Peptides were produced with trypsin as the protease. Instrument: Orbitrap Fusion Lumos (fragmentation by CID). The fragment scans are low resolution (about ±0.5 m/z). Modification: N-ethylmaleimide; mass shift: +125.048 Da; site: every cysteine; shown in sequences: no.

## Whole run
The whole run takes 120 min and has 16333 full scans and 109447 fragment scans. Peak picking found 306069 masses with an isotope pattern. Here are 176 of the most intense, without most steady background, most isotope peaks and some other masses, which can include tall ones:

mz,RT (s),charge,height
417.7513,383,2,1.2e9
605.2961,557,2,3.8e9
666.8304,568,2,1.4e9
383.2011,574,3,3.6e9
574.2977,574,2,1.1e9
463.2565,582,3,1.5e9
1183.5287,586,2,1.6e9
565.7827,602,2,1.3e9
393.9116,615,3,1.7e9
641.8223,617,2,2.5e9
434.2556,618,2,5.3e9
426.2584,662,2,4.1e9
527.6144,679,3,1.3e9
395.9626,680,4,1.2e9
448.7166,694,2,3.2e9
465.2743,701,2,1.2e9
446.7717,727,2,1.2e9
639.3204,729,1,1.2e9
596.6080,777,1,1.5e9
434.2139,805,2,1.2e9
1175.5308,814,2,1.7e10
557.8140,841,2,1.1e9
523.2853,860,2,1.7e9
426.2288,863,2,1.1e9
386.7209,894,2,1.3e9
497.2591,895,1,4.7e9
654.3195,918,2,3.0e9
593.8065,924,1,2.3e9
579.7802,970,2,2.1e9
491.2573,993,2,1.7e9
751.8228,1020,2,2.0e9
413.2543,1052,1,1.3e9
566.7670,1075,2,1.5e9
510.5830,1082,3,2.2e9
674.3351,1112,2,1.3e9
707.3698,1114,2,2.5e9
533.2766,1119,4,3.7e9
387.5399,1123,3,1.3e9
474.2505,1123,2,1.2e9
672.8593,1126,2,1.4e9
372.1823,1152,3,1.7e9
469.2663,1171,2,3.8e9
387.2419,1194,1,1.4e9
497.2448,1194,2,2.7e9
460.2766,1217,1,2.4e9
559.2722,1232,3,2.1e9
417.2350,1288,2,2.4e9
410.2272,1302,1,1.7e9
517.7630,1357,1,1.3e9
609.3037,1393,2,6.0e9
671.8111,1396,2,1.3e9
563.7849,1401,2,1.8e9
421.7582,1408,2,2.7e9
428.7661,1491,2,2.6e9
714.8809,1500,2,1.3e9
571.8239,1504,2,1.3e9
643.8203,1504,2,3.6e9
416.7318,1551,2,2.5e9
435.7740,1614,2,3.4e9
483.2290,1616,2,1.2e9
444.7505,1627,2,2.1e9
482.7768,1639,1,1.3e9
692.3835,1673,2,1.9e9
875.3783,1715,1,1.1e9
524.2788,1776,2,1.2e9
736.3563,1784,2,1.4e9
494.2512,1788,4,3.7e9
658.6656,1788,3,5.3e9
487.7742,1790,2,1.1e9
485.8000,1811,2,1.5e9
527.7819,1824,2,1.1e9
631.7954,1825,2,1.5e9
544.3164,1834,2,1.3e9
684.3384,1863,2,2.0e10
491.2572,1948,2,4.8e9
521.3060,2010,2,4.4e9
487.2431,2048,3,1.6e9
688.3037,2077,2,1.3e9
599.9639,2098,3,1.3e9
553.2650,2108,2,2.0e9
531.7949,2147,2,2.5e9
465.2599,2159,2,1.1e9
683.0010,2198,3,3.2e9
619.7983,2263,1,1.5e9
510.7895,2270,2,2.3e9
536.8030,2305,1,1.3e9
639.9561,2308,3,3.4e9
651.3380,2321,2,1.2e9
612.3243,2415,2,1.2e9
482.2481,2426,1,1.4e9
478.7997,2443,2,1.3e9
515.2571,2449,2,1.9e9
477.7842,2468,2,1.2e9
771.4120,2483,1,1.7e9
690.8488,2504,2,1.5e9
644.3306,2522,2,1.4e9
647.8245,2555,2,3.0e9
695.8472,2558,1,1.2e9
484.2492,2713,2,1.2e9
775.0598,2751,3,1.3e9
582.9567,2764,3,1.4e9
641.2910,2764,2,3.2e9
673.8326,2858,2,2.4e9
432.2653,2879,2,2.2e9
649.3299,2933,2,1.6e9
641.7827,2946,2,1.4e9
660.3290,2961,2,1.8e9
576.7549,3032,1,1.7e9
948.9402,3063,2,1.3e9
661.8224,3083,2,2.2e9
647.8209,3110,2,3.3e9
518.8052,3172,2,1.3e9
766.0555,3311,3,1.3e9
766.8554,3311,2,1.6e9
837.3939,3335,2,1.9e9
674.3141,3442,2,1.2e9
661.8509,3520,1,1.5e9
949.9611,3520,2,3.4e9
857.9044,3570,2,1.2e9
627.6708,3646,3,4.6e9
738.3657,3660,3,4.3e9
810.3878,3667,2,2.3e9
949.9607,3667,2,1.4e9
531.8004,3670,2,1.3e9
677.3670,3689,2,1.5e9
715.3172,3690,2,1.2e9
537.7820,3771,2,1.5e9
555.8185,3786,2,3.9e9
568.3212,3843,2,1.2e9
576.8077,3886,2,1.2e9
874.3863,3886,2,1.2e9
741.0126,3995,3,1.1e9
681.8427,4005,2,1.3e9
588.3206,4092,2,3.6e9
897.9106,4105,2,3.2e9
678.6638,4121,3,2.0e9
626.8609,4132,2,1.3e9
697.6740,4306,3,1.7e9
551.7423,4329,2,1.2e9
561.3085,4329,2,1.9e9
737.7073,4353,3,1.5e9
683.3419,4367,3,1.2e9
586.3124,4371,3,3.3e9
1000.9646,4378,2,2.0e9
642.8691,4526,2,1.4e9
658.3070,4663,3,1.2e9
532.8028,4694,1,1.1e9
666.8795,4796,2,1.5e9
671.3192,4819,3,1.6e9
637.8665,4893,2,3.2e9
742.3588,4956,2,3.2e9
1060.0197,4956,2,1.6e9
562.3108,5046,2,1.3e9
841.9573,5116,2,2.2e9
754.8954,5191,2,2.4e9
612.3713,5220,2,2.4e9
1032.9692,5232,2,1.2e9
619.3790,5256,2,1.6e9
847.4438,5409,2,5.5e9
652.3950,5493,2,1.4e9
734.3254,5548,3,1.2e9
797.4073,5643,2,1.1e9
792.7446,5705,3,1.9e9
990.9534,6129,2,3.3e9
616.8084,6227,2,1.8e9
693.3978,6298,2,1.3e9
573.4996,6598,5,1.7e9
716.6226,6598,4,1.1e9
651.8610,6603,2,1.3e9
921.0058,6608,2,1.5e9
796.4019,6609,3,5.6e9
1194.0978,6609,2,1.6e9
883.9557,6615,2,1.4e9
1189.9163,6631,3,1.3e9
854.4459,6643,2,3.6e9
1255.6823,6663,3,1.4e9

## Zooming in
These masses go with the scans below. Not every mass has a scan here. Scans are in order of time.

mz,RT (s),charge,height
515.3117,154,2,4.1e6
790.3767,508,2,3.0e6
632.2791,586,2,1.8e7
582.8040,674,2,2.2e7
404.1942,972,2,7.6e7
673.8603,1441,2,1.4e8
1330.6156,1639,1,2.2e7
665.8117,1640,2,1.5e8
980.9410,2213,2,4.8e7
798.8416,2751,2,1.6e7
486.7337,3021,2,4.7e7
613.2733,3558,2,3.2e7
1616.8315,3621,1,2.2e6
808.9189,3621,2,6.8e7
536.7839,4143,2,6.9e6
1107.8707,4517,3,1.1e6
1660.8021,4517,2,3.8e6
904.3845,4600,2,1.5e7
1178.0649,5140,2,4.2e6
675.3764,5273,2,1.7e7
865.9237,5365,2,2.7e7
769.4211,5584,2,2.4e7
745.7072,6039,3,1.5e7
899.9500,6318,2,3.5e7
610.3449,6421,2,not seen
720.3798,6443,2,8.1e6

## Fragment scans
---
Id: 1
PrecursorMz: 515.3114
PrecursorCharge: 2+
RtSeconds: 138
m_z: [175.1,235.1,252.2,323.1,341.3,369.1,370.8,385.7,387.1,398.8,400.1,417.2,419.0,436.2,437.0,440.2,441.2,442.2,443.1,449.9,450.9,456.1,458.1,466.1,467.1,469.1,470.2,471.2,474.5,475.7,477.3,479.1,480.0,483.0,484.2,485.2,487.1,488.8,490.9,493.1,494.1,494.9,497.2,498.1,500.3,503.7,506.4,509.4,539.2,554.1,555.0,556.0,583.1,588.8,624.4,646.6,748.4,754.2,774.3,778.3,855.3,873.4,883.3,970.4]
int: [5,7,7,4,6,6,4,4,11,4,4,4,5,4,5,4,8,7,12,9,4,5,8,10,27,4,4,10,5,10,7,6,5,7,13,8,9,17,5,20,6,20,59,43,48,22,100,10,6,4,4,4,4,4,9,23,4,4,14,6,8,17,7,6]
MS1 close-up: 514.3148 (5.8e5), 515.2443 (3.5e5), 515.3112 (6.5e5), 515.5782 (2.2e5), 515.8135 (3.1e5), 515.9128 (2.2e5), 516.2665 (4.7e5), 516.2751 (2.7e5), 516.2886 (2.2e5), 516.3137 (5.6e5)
Proposed peptide: RVAIVTGGTR
Confidence in the match: 45%
Competing matches: none close
What each peak is: 506.4 precursor-H2O++; 873.4 y9; 774.3 y8; 539.2 b5; 175.1 y1; 440.2 b4

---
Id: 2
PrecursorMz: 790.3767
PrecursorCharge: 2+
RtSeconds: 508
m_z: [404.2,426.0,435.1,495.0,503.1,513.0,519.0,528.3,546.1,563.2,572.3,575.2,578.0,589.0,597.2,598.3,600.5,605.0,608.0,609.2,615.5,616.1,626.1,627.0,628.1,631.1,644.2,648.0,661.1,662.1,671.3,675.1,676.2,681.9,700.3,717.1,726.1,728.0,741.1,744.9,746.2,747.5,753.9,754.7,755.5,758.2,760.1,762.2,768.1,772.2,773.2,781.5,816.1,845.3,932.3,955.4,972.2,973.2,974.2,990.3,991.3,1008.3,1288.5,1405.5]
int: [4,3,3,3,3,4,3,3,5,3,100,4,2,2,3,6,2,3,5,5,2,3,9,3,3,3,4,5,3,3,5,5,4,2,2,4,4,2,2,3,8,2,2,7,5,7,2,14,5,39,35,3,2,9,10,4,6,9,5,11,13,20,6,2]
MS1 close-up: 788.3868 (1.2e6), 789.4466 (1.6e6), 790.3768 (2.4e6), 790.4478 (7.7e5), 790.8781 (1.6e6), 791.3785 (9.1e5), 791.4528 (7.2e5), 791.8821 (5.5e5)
Proposed peptide: YQNNQSSSVPATQR
Confidence in the match: 99%
Competing matches: none close
What each peak is: 572.3 y5; 1008.3 b9; 991.3 b9-NH3; 990.3 b9-H2O; 932.3 y9; 845.3 y8; 1288.5 y12; 671.3 y6; 404.2 y3; 717.1 b6-H2O; 631.1 b5-NH3; 503.1 b4-NH3; 1405.5 b13

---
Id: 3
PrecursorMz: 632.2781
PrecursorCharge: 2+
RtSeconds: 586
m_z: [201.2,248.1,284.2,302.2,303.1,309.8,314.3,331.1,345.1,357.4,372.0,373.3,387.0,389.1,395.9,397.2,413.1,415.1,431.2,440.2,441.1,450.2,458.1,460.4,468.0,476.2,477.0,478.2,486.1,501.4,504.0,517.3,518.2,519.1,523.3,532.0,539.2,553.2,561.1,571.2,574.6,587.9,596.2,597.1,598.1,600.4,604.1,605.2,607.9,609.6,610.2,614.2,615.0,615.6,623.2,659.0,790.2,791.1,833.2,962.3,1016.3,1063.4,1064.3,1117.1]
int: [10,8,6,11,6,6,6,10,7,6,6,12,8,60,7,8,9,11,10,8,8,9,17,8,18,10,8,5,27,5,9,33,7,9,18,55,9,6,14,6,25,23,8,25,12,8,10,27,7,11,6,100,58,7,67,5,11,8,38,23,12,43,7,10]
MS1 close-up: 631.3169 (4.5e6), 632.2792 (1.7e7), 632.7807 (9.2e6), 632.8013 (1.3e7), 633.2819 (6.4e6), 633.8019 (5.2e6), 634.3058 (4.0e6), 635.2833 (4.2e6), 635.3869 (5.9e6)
Proposed peptide: AETECSGNVTK
Confidence in the match: 99%
Competing matches: none close
What each peak is: 623.2 precursor-H2O++; 532.0 y9++; 1063.4 y9; 833.2 y7; 605.2 y6; 597.1 y10++; 962.3 y8; 523.3 y9-H2O++; 1016.3 b9; 413.1 b4-H2O; 248.1 y2; 1064.3 y9 13C; 284.2 b3-H2O; 659.0 b5

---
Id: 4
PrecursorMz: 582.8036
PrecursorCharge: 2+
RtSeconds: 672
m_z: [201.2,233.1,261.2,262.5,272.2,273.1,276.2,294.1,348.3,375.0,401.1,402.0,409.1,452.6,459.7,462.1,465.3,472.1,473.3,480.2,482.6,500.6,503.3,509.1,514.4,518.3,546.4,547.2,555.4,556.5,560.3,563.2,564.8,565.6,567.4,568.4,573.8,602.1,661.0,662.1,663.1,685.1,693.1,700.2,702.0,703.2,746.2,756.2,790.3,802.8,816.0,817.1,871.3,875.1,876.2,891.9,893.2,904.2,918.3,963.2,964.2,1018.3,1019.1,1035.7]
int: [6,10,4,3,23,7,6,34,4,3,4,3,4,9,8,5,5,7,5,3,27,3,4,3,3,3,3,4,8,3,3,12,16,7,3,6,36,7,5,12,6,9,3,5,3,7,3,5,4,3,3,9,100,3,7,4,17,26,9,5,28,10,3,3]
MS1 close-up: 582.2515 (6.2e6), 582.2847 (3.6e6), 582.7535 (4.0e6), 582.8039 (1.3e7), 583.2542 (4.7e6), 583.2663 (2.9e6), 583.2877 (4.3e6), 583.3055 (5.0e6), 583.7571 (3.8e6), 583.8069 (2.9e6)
Proposed peptide: FINQVNTNSK
Confidence in the match: 98%
Competing matches: none close
What each peak is: 573.8 precursor-H2O++; 904.2 y8; 563.2 y5; 662.1 y6; 233.1 a2; 1018.3 b9; 817.1 b7; 452.6 y8++; 602.1 b5; 663.1 y6 13C; 790.3 y7; 375.0 b3; 1019.1 b9 13C

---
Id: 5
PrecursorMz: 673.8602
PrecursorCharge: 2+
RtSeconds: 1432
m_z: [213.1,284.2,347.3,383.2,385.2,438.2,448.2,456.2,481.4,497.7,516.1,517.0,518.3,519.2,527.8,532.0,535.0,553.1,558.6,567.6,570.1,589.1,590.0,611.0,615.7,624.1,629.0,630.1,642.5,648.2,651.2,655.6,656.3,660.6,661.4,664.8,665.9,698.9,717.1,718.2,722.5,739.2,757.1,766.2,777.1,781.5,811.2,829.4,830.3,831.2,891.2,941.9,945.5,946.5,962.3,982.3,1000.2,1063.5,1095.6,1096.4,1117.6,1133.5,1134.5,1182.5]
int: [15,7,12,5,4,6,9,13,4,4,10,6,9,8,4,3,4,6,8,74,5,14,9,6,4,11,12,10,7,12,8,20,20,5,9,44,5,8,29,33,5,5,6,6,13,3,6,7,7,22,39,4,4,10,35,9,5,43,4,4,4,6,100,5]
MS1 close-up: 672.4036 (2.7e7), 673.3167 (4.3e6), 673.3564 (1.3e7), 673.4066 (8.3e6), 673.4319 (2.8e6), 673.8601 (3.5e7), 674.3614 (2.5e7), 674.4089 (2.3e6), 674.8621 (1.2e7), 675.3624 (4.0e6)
Proposed peptide: VLATANEEATSLK
Confidence in the match: 99%
Competing matches: none close
What each peak is: 1134.5 y11; 567.6 y11++; 664.8 precursor-H2O++; 1063.5 y10; 891.2 y8; 962.3 y9; 213.1 b2; 456.2 b5; 347.3 y3; 648.2 y6; 624.1 y12++; 448.2 y4; 982.3 b10-H2O; 519.2 y5; 284.2 b3; 438.2 b5-H2O; 811.2 b8-NH3; 570.1 b6; 1182.5 b12-H2O; 385.2 b4

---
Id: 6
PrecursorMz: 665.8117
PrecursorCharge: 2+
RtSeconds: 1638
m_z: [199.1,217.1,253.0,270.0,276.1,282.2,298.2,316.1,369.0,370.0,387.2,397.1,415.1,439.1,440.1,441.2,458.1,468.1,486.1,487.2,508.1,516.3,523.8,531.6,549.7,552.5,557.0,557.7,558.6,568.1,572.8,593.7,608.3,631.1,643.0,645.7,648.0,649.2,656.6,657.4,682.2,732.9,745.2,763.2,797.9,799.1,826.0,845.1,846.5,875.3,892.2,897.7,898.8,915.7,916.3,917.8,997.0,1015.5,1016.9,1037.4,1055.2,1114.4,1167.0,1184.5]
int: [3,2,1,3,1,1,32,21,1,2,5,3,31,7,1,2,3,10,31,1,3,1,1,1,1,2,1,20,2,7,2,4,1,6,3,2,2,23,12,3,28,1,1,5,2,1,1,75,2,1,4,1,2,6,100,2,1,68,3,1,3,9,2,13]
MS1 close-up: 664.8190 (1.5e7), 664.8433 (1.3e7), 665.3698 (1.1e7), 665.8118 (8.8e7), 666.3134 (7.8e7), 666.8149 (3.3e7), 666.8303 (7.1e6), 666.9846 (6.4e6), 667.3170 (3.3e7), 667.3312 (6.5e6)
Proposed peptide: DTVVAYNEYEK
Confidence in the match: 99%
Competing matches: none close
What each peak is: 916.3 y7; 845.1 y6; 1015.5 y8; 298.2 b3-H2O; 486.1 b5; 415.1 b4; 682.2 y5; 649.2 b6; 316.1 b3; 557.7 y9++; 1184.5 b10; 656.6 precursor-H2O++; 468.1 b5-H2O; 1114.4 y9; 439.1 y3; 568.1 y4; 631.1 b6-H2O; 763.2 b7; 387.2 a4; 892.2 b8; 1055.2 b9; 397.1 b4-H2O; 508.1 y8++; 199.1 b2-H2O; 458.1 a5; 487.2 b5 13C; 440.1 y3 13C

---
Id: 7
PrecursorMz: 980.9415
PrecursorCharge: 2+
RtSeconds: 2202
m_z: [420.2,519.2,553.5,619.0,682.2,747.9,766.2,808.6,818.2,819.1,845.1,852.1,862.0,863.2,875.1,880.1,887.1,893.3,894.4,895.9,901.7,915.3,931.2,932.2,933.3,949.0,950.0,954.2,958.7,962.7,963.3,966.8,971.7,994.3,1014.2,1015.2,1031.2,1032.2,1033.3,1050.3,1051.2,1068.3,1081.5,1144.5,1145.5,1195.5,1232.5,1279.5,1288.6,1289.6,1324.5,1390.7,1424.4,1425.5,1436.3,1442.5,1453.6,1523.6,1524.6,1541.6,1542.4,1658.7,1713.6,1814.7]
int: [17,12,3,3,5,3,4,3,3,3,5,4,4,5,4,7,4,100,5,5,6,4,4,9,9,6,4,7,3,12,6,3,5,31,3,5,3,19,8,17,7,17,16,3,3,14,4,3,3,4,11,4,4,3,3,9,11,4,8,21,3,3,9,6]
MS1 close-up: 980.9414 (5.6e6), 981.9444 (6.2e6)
Proposed peptide: GLSSYEENSTPNYVGDTK
Confidence in the match: 99%
Competing matches: none close
What each peak is: 893.3 y8; 994.3 y9; 1541.6 b14; 1068.3 b10; 420.2 y4; 1050.3 b10-H2O; 1081.5 y10; 1195.5 y11; 519.2 y5; 1453.6 y13; 1324.5 y12; 1713.6 b16; 1442.5 b13; 1524.6 b14-NH3; 1051.2 b10-H2O 13C; 1814.7 b17; 895.9 y16++; 682.2 y6; 894.4 y8 13C; 863.2 b8-NH3; 766.2 b7; 1523.6 b14-H2O; 619.0 b6-H2O; 1542.4 b14 13C; 1279.5 b12

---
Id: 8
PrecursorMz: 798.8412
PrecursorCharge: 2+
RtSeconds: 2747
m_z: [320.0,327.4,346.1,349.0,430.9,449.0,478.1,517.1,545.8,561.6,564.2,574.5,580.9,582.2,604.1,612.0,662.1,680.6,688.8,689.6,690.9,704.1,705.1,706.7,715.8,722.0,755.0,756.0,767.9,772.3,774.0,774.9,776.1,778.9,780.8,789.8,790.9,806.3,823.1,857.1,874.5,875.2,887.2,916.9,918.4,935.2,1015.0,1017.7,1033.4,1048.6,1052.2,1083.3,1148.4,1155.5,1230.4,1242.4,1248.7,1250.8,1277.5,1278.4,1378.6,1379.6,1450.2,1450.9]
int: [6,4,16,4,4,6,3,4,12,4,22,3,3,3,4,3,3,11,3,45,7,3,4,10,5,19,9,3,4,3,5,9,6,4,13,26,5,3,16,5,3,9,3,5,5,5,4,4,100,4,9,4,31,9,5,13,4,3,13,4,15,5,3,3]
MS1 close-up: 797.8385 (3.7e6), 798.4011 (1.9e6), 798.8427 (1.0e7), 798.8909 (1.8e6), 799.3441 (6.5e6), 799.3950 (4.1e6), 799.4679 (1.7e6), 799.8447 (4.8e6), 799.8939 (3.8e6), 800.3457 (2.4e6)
Proposed peptide: SMTEDPLTDEEMAK
Confidence in the match: 99%
Competing matches: none close
What each peak is: 1033.4 y9; 689.6 y12++; 1148.4 y10; 789.8 precursor-H2O++; 564.2 b5; 722.0 y6; 823.1 y7; 1378.6 y12; 1277.5 y11; 545.8 b5-H2O; 875.2 b8; 320.0 b3; 449.0 b4; 1379.6 y12 13C; 1230.4 b11-H2O; 918.4 y8-H2O; 1278.4 y11 13C; 705.1 y6-NH3; 517.1 y9++; 349.0 y3; 806.3 y7-NH3; 478.1 y4; 704.1 y6-H2O

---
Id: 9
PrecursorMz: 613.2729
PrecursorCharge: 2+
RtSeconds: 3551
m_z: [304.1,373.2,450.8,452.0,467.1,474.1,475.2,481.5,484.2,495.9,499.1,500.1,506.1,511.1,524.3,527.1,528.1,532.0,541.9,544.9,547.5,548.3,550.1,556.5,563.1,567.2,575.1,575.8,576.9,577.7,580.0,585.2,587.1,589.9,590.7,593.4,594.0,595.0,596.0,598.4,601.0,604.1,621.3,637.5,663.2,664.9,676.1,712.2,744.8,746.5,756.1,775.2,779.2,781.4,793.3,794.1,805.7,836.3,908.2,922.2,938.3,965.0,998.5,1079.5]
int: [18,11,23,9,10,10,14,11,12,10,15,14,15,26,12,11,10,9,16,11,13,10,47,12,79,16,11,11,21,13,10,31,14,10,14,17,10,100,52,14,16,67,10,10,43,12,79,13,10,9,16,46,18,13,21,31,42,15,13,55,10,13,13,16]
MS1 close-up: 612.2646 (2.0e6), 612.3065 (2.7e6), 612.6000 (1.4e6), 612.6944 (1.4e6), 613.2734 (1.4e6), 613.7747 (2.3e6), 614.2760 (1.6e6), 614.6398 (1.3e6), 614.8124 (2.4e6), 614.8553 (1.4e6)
Proposed peptide: DGMFVLGDEDK
Confidence in the match: 95%
Competing matches: none close
What each peak is: 563.1 y5; 676.1 y6; 604.1 precursor-H2O++; 922.2 y8; 550.1 b5; 775.2 y7; 663.2 b6; 450.8 b4; 304.1 b3; 1079.5 b10; 506.1 y4; 527.1 y9++; 452.0 b4 13C

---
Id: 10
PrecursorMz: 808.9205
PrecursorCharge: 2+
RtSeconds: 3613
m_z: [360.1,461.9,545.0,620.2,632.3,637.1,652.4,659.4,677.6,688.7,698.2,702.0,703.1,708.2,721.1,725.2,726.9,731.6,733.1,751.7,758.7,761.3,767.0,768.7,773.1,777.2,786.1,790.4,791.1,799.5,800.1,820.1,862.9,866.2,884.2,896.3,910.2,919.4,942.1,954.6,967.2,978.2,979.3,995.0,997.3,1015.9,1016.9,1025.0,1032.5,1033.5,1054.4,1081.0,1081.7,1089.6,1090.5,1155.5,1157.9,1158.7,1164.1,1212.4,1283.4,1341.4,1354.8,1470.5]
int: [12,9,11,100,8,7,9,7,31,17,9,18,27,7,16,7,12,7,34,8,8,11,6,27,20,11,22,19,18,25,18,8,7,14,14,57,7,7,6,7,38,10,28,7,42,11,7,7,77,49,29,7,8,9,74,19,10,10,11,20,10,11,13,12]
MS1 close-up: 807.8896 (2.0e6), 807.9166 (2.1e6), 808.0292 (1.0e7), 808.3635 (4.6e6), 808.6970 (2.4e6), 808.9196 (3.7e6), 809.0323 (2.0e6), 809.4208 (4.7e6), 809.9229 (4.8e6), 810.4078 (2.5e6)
Proposed peptide: YVAAGTSAYLPNYVK
Confidence in the match: 99%
Competing matches: none close
What each peak is: 620.2 y5; 896.3 y7; 997.3 b10; 967.2 y8; 733.1 y6; 677.6 y13++; 1054.4 y9; 979.3 b10-H2O; 703.1 b8-H2O; 1212.4 y11; 1155.5 y10; 721.1 b8; 866.2 b9-H2O; 884.2 b9; 1470.5 b14; 545.0 b6-H2O; 1283.4 y12

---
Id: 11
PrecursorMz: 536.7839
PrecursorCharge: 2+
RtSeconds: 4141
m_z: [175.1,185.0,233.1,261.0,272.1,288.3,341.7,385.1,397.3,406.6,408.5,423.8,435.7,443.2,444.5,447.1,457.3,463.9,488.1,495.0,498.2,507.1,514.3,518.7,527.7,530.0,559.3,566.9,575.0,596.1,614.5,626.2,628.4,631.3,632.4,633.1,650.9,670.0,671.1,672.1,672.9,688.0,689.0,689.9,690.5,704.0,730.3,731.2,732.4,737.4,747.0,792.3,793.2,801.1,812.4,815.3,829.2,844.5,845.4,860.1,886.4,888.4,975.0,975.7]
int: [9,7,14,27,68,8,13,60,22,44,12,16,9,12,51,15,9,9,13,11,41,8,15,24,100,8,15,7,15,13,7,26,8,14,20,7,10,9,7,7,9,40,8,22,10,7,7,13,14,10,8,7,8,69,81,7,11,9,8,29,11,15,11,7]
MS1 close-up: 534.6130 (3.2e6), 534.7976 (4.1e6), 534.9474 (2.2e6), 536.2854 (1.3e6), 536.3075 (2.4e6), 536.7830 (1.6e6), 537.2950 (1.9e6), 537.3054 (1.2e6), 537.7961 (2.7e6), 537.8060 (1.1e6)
Proposed peptide: MEWQILPR
Confidence in the match: 99%
Competing matches: none close
What each peak is: 527.7 precursor-H2O++; 812.4 y6; 801.1 b6; 272.1 y2; 385.1 y3; 406.6 y6++; 498.2 y4; 688.0 b5; 261.0 b2; 626.2 y5; 447.1 b3; 575.0 b4; 233.1 a2; 175.1 y1; 689.0 b5 13C

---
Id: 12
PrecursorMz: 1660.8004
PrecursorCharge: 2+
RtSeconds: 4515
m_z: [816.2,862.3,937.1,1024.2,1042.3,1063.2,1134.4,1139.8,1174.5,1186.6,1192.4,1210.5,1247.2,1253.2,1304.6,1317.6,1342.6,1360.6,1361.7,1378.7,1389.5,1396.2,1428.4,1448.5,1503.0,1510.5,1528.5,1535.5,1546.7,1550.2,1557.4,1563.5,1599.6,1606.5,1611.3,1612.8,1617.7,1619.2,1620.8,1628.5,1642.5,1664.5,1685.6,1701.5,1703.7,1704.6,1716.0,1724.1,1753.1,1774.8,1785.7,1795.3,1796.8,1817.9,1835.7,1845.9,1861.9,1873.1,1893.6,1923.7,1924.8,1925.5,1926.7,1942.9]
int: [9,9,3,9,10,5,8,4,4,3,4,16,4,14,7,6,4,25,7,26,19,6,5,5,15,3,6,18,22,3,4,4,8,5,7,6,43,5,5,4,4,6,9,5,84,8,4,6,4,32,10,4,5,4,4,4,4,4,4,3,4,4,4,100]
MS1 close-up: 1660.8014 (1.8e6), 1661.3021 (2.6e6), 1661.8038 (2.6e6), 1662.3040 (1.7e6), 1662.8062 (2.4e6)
Proposed peptide: MLAGGLGSEPEPAPAPAAPASSGGGGGTLSQEEIEK
Confidence in the match: 99%
Competing matches: none close
What each peak is: 1942.9 y21; 1703.7 y18; 1617.7 b18; 1774.8 y19; 1378.7 b15; 1360.6 b15-H2O; 1546.7 b17; 1389.5 y30++; 1535.5 y16; 1210.5 b13; 1503.0 y33++; 1253.2 y27++; 1042.3 b11; 1785.7 b20; 1685.6 y18-H2O; 862.3 y7; 816.2 b9; 1704.6 y18 13C; 1599.6 b18-H2O; 1304.6 y13; 1317.6 y28++; 1448.5 y15; 1606.5 y17; 1192.4 b13-H2O; 1845.9 y20

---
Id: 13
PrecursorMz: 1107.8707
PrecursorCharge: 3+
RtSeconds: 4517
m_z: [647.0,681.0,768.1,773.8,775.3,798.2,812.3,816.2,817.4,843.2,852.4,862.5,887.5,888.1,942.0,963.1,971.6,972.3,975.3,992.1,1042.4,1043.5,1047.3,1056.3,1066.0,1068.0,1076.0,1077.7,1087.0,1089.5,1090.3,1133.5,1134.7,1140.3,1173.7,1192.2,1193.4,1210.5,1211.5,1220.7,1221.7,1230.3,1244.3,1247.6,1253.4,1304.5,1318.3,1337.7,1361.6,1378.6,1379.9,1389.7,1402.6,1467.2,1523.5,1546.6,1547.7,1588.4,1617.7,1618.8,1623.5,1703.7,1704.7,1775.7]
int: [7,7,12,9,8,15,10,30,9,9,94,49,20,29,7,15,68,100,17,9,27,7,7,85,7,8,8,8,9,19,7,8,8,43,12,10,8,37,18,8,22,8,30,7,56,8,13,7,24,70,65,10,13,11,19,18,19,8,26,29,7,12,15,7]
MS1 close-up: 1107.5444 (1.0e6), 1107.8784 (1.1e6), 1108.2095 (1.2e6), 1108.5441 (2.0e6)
Proposed peptide: MLAGGLGSEPEPAPAPAAPASSGGGGGTLSQEEIEK isolated at M+1
Confidence in the match: 90%
Competing matches: none close
What each peak is: 972.3 y21++; 852.4 y18++; 1056.3 y23++; 1378.6 b15; 1253.4 y27++; 862.5 y7; 1140.3 y25++; 1210.5 b13; 816.2 b9; 1618.8 b18 13C; 888.1 y19++; 1042.4 b11; 1617.7 b18; 1361.6 y14; 1547.7 b17 13C; 1523.5 b34++; 1211.5 b13 13C; 1546.6 b17; 975.3 y8; 1704.7 y18 13C; 798.2 b9-H2O; 963.1 y21-H2O++; 1402.6 b32++; 1173.7 b28++; 1703.7 y18; 1389.7 y30++; 773.8 b17++; 1230.3 b29++; 1133.5 y10; 1304.5 y13; 775.3 y6; 1043.5 b11 13C; 1066.0 b25++; 1337.7 b31++; 1247.6 y12

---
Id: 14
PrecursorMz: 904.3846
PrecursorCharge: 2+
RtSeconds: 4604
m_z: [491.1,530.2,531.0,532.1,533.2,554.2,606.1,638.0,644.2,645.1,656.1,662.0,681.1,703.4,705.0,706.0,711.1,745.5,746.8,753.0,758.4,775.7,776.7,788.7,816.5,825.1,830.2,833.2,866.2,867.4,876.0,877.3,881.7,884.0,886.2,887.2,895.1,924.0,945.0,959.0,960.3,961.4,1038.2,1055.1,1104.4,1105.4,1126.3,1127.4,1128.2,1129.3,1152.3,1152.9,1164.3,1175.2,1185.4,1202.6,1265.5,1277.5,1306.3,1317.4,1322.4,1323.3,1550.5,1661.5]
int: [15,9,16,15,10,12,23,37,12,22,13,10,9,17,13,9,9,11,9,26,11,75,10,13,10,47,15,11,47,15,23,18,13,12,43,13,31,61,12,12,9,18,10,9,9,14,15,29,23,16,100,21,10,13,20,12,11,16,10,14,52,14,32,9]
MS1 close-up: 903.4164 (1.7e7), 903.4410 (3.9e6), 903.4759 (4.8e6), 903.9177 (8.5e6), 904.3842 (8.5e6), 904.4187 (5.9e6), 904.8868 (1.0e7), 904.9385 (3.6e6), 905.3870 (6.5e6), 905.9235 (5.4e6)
Proposed peptide: GTVCGLCGNFDDQTK
Confidence in the match: 99%
Competing matches: none close
What each peak is: 1152.3 y9; 775.7 y12++; 924.0 y8; 1322.4 y11; 825.1 y13++; 866.2 b7-H2O; 638.0 b6-H2O; 1550.5 y12; 895.1 precursor-H2O++; 753.0 y6; 876.0 y14++; 606.1 y5; 491.1 y4; 1323.3 y11 13C; 1317.4 b11; 656.1 b6; 1265.5 y10; 1038.2 b9-NH3; 662.0 y11++; 1055.1 b9; 1661.5 b14

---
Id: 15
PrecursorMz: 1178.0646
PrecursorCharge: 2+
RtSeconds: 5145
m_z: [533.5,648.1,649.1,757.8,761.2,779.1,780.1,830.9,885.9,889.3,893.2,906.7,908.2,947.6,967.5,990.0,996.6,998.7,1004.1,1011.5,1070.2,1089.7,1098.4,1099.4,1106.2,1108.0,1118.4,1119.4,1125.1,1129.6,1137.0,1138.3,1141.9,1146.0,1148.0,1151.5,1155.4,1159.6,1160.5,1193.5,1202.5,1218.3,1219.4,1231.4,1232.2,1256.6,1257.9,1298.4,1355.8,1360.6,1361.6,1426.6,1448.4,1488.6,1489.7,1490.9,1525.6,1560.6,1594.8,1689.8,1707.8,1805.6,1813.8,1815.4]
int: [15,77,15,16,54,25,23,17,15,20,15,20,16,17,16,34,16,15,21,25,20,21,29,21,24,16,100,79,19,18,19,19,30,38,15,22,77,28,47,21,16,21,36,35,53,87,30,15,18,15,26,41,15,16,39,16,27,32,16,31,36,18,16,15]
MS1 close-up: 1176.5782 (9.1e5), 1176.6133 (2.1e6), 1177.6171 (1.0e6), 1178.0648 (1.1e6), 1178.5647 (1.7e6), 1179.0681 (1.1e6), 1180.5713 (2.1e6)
Proposed peptide: SANGSSYYVAVGTSSYLPNYVR
Confidence in the match: 90%
Competing matches: none close
What each peak is: 1256.6 y11; 648.1 y5; 761.2 y6; 1426.6 y13; 1707.8 b17; 1689.8 b17-H2O; 1098.4 y9; 1525.6 y14; 1011.5 y8

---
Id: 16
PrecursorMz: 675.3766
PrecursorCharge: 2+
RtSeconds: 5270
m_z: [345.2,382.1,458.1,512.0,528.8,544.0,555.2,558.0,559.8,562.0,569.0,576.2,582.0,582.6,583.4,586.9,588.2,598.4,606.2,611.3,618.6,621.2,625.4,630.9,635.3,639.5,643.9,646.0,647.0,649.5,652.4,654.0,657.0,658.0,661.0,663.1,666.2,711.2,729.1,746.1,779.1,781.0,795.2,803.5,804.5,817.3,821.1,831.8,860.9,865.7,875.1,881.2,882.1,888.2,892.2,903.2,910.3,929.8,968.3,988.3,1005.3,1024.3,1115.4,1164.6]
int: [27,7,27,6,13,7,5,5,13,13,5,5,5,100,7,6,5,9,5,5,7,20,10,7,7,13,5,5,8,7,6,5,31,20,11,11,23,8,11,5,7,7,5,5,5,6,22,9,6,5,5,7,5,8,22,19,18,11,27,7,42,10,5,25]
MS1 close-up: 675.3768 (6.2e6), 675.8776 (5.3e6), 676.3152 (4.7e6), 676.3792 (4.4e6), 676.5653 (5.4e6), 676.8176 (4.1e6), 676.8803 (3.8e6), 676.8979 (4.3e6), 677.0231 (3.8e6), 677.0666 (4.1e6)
Proposed peptide: ANPVFSLYIPTK
Confidence in the match: 99%
Competing matches: none close
What each peak is: 582.6 y10++; 1005.3 b9; 345.2 y3; 968.3 y8; 458.1 y4; 1164.6 y10; 666.2 precursor-H2O++; 821.1 y7; 892.2 b8; 621.2 y5; 729.1 b7; 711.2 b7-H2O; 988.3 b9-NH3; 382.1 b4; 512.0 b5-NH3

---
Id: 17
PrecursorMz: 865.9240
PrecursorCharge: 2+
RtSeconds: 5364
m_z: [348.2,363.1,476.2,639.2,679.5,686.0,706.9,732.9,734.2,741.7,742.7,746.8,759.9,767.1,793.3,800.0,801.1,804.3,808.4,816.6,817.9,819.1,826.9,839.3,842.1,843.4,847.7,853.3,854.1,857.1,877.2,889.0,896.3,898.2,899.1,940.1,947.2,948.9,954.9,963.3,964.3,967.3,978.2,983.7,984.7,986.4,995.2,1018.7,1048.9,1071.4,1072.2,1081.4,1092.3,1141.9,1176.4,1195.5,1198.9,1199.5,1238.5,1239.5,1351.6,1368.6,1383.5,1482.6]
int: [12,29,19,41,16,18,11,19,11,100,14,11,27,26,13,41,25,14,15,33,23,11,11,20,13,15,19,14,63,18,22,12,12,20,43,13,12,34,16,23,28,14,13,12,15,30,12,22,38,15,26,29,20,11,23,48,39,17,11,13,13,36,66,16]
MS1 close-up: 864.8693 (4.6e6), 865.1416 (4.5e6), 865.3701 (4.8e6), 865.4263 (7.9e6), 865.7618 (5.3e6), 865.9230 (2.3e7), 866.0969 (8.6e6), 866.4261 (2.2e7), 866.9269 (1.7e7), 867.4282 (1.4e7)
Proposed peptide: TFVGMNNISQYLSEK
Confidence in the match: 99%
Competing matches: none close
What each peak is: 741.7 y13++; 1383.5 y12; 854.1 y7; 1195.5 y10; 639.2 y5; 1368.6 b12; 363.1 y3; 1081.4 y9; 964.3 b9; 877.2 b8; 1092.3 b10; 476.2 y4; 857.1 precursor-H2O++; 1482.6 y13; 967.3 y8; 1351.6 b12-NH3; 348.2 b3; 1238.5 b11-NH3

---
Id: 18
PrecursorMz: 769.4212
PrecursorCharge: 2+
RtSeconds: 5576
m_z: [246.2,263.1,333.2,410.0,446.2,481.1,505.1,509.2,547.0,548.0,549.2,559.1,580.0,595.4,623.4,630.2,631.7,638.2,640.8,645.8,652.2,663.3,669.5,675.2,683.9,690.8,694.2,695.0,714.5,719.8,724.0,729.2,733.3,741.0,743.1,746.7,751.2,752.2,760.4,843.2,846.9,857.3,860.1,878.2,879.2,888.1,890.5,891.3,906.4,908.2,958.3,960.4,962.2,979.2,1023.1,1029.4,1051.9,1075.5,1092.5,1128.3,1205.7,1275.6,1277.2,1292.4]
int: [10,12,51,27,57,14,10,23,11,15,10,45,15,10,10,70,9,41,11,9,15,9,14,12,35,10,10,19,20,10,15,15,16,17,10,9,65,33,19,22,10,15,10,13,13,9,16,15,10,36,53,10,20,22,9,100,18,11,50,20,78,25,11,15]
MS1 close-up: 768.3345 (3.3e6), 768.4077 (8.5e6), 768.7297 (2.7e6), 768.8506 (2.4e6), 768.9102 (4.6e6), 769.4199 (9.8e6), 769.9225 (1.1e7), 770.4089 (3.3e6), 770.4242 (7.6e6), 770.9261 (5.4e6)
Proposed peptide: VYFVADNVALLSAR
Confidence in the match: 99%
Competing matches: none close
What each peak is: 1029.4 y10; 1205.7 b11; 630.2 y6; 446.2 y4; 958.3 y9; 333.2 y3; 1092.5 b10; 559.1 y5; 638.2 y12++; 908.2 b8; 410.0 b3; 1275.6 y12; 509.2 b4; 843.2 y8; 979.2 b9; 962.2 b9-NH3; 1128.3 y11; 695.0 b6; 760.4 precursor-H2O++; 729.2 y7; 1292.4 b12; 580.0 b5; 481.1 a4; 263.1 b2; 719.8 y13++; 246.2 y2

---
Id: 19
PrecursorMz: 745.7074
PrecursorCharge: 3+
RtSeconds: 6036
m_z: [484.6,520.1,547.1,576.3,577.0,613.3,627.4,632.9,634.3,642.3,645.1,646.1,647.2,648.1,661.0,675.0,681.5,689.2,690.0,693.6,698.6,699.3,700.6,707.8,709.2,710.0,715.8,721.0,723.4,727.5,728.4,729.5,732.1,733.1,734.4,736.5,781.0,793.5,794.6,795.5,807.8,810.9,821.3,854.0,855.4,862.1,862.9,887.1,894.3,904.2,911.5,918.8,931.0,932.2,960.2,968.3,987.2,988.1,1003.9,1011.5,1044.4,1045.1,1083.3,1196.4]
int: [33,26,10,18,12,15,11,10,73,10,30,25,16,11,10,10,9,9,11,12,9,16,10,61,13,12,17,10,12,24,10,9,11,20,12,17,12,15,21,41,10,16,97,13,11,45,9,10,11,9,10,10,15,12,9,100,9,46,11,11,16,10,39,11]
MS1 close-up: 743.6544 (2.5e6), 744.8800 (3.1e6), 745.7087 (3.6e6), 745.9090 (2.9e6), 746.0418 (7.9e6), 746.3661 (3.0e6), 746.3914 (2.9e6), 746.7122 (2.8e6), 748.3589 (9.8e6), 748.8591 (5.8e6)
Proposed peptide: MQENRPVIALDFPEFSDVK
Confidence in the match: 99%
Competing matches: none close
What each peak is: 968.3 y8 or b8; 821.3 y7; 634.3 y11++ or b11++; 707.8 b12++; 988.1 y17++; 1083.3 y9; 484.6 b8++ or y8++; 520.1 b9++; 1196.4 y10; 894.3 b15++; 1045.1 b18++

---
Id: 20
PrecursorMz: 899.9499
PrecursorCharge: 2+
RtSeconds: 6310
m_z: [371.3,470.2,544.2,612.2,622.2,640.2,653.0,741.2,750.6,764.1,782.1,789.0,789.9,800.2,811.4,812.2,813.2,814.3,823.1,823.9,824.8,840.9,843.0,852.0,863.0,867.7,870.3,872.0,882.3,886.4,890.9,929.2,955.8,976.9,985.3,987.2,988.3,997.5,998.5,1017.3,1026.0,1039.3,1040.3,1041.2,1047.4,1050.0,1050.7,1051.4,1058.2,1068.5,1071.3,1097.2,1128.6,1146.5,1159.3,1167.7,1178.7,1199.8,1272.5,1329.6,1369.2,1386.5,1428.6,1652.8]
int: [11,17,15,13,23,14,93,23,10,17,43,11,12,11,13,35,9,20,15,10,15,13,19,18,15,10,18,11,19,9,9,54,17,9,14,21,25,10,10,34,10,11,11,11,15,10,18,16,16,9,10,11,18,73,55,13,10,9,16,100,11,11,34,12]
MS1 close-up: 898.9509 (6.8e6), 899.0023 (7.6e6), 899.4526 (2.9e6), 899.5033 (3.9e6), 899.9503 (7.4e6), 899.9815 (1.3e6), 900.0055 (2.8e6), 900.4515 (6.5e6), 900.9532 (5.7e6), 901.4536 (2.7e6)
Proposed peptide: GTLVVGITEFEPMDYK
Confidence in the match: 99%
Competing matches: none close
What each peak is: 1329.6 y11; 653.0 y5; 1146.5 b11; 1159.3 y9; 929.2 y7; 782.1 y6; 1017.3 b10; 1428.6 y12; 622.2 b7-H2O; 741.2 b8; 870.3 b9; 470.2 b5; 764.1 y6-H2O or y13++; 1058.2 y8; 1272.5 y10; 640.2 b7; 612.2 a7; 890.9 precursor-H2O++

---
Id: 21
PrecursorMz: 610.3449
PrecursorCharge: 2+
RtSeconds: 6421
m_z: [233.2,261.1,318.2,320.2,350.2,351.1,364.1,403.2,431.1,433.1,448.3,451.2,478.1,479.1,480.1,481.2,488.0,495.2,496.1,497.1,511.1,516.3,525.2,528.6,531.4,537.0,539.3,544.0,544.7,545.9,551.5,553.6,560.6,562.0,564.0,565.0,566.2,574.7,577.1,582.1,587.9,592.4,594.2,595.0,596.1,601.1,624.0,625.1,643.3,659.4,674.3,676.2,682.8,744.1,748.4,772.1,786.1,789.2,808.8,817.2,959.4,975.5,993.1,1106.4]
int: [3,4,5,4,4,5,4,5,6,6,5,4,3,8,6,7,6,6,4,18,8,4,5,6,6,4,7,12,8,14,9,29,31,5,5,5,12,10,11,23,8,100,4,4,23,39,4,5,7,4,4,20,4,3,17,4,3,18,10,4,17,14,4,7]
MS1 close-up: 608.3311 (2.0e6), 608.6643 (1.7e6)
Proposed peptide: LFGLLVESWR
Confidence in the match: 99%
Competing matches: none close
What each peak is: 601.1 precursor-H2O++; 553.6 y9++; 676.2 y5; 789.2 y6; 959.4 y8; 577.1 y4; 1106.4 y9; 643.3 b6; 431.1 b4; 318.2 b3; 403.2 a4; 261.1 b2

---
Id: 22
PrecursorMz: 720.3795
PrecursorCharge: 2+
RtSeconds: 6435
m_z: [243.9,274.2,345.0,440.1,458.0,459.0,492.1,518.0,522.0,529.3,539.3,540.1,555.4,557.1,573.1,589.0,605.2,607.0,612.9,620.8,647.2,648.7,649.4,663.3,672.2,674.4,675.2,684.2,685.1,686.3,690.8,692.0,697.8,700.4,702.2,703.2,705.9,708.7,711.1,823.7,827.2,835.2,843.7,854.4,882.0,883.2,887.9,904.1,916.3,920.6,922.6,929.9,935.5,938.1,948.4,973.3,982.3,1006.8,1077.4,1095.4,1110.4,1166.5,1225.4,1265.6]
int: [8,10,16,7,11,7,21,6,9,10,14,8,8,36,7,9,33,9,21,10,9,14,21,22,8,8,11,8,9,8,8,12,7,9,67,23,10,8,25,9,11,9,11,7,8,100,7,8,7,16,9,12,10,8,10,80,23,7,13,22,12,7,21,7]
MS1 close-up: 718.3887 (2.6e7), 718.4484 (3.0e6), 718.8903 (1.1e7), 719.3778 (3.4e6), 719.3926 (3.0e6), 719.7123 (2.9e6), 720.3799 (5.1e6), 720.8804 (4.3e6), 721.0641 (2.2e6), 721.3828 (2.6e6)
Proposed peptide: TLDQVYDLFAVR
Confidence in the match: 99%
Competing matches: none close
What each peak is: 883.2 y7; 702.2 b6-H2O; 557.1 b5; 605.2 y5; 711.1 precursor-H2O++; 982.3 y8; 1095.4 b9; 492.1 y4; 1225.4 y10; 345.0 y3; 1077.4 b9-H2O; 1110.4 y9; 458.0 b4; 948.4 b8; 835.2 b7; 1166.5 b10; 1265.6 b11; 440.1 b4-H2O

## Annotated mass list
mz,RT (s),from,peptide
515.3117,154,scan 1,RVAIVTGGTR (only a guess)
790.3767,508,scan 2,YQNNQSSSVPATQR
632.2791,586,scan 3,AETECSGNVTK
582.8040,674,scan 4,FINQVNTNSK
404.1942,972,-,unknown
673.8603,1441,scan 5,VLATANEEATSLK
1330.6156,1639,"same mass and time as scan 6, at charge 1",DTVVAYNEYEK
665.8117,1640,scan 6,DTVVAYNEYEK
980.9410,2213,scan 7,GLSSYEENSTPNYVGDTK
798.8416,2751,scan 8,SMTEDPLTDEEMAK
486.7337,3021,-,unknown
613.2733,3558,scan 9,DGMFVLGDEDK
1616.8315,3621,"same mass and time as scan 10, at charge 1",YVAAGTSAYLPNYVK
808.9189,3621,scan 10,YVAAGTSAYLPNYVK
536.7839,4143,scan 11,MEWQILPR
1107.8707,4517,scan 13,MLAGGLGSEPEPAPAPAAPASSGGGGGTLSQEEIEK isolated at M+1
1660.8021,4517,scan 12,MLAGGLGSEPEPAPAPAAPASSGGGGGTLSQEEIEK
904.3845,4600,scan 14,GTVCGLCGNFDDQTK
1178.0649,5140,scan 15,SANGSSYYVAVGTSSYLPNYVR
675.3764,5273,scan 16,ANPVFSLYIPTK
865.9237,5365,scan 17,TFVGMNNISQYLSEK
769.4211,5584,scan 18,VYFVADNVALLSAR
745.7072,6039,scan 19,MQENRPVIALDFPEFSDVK
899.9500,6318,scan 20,GTLVVGITEFEPMDYK
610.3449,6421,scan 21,LFGLLVESWR
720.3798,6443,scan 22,TLDQVYDLFAVR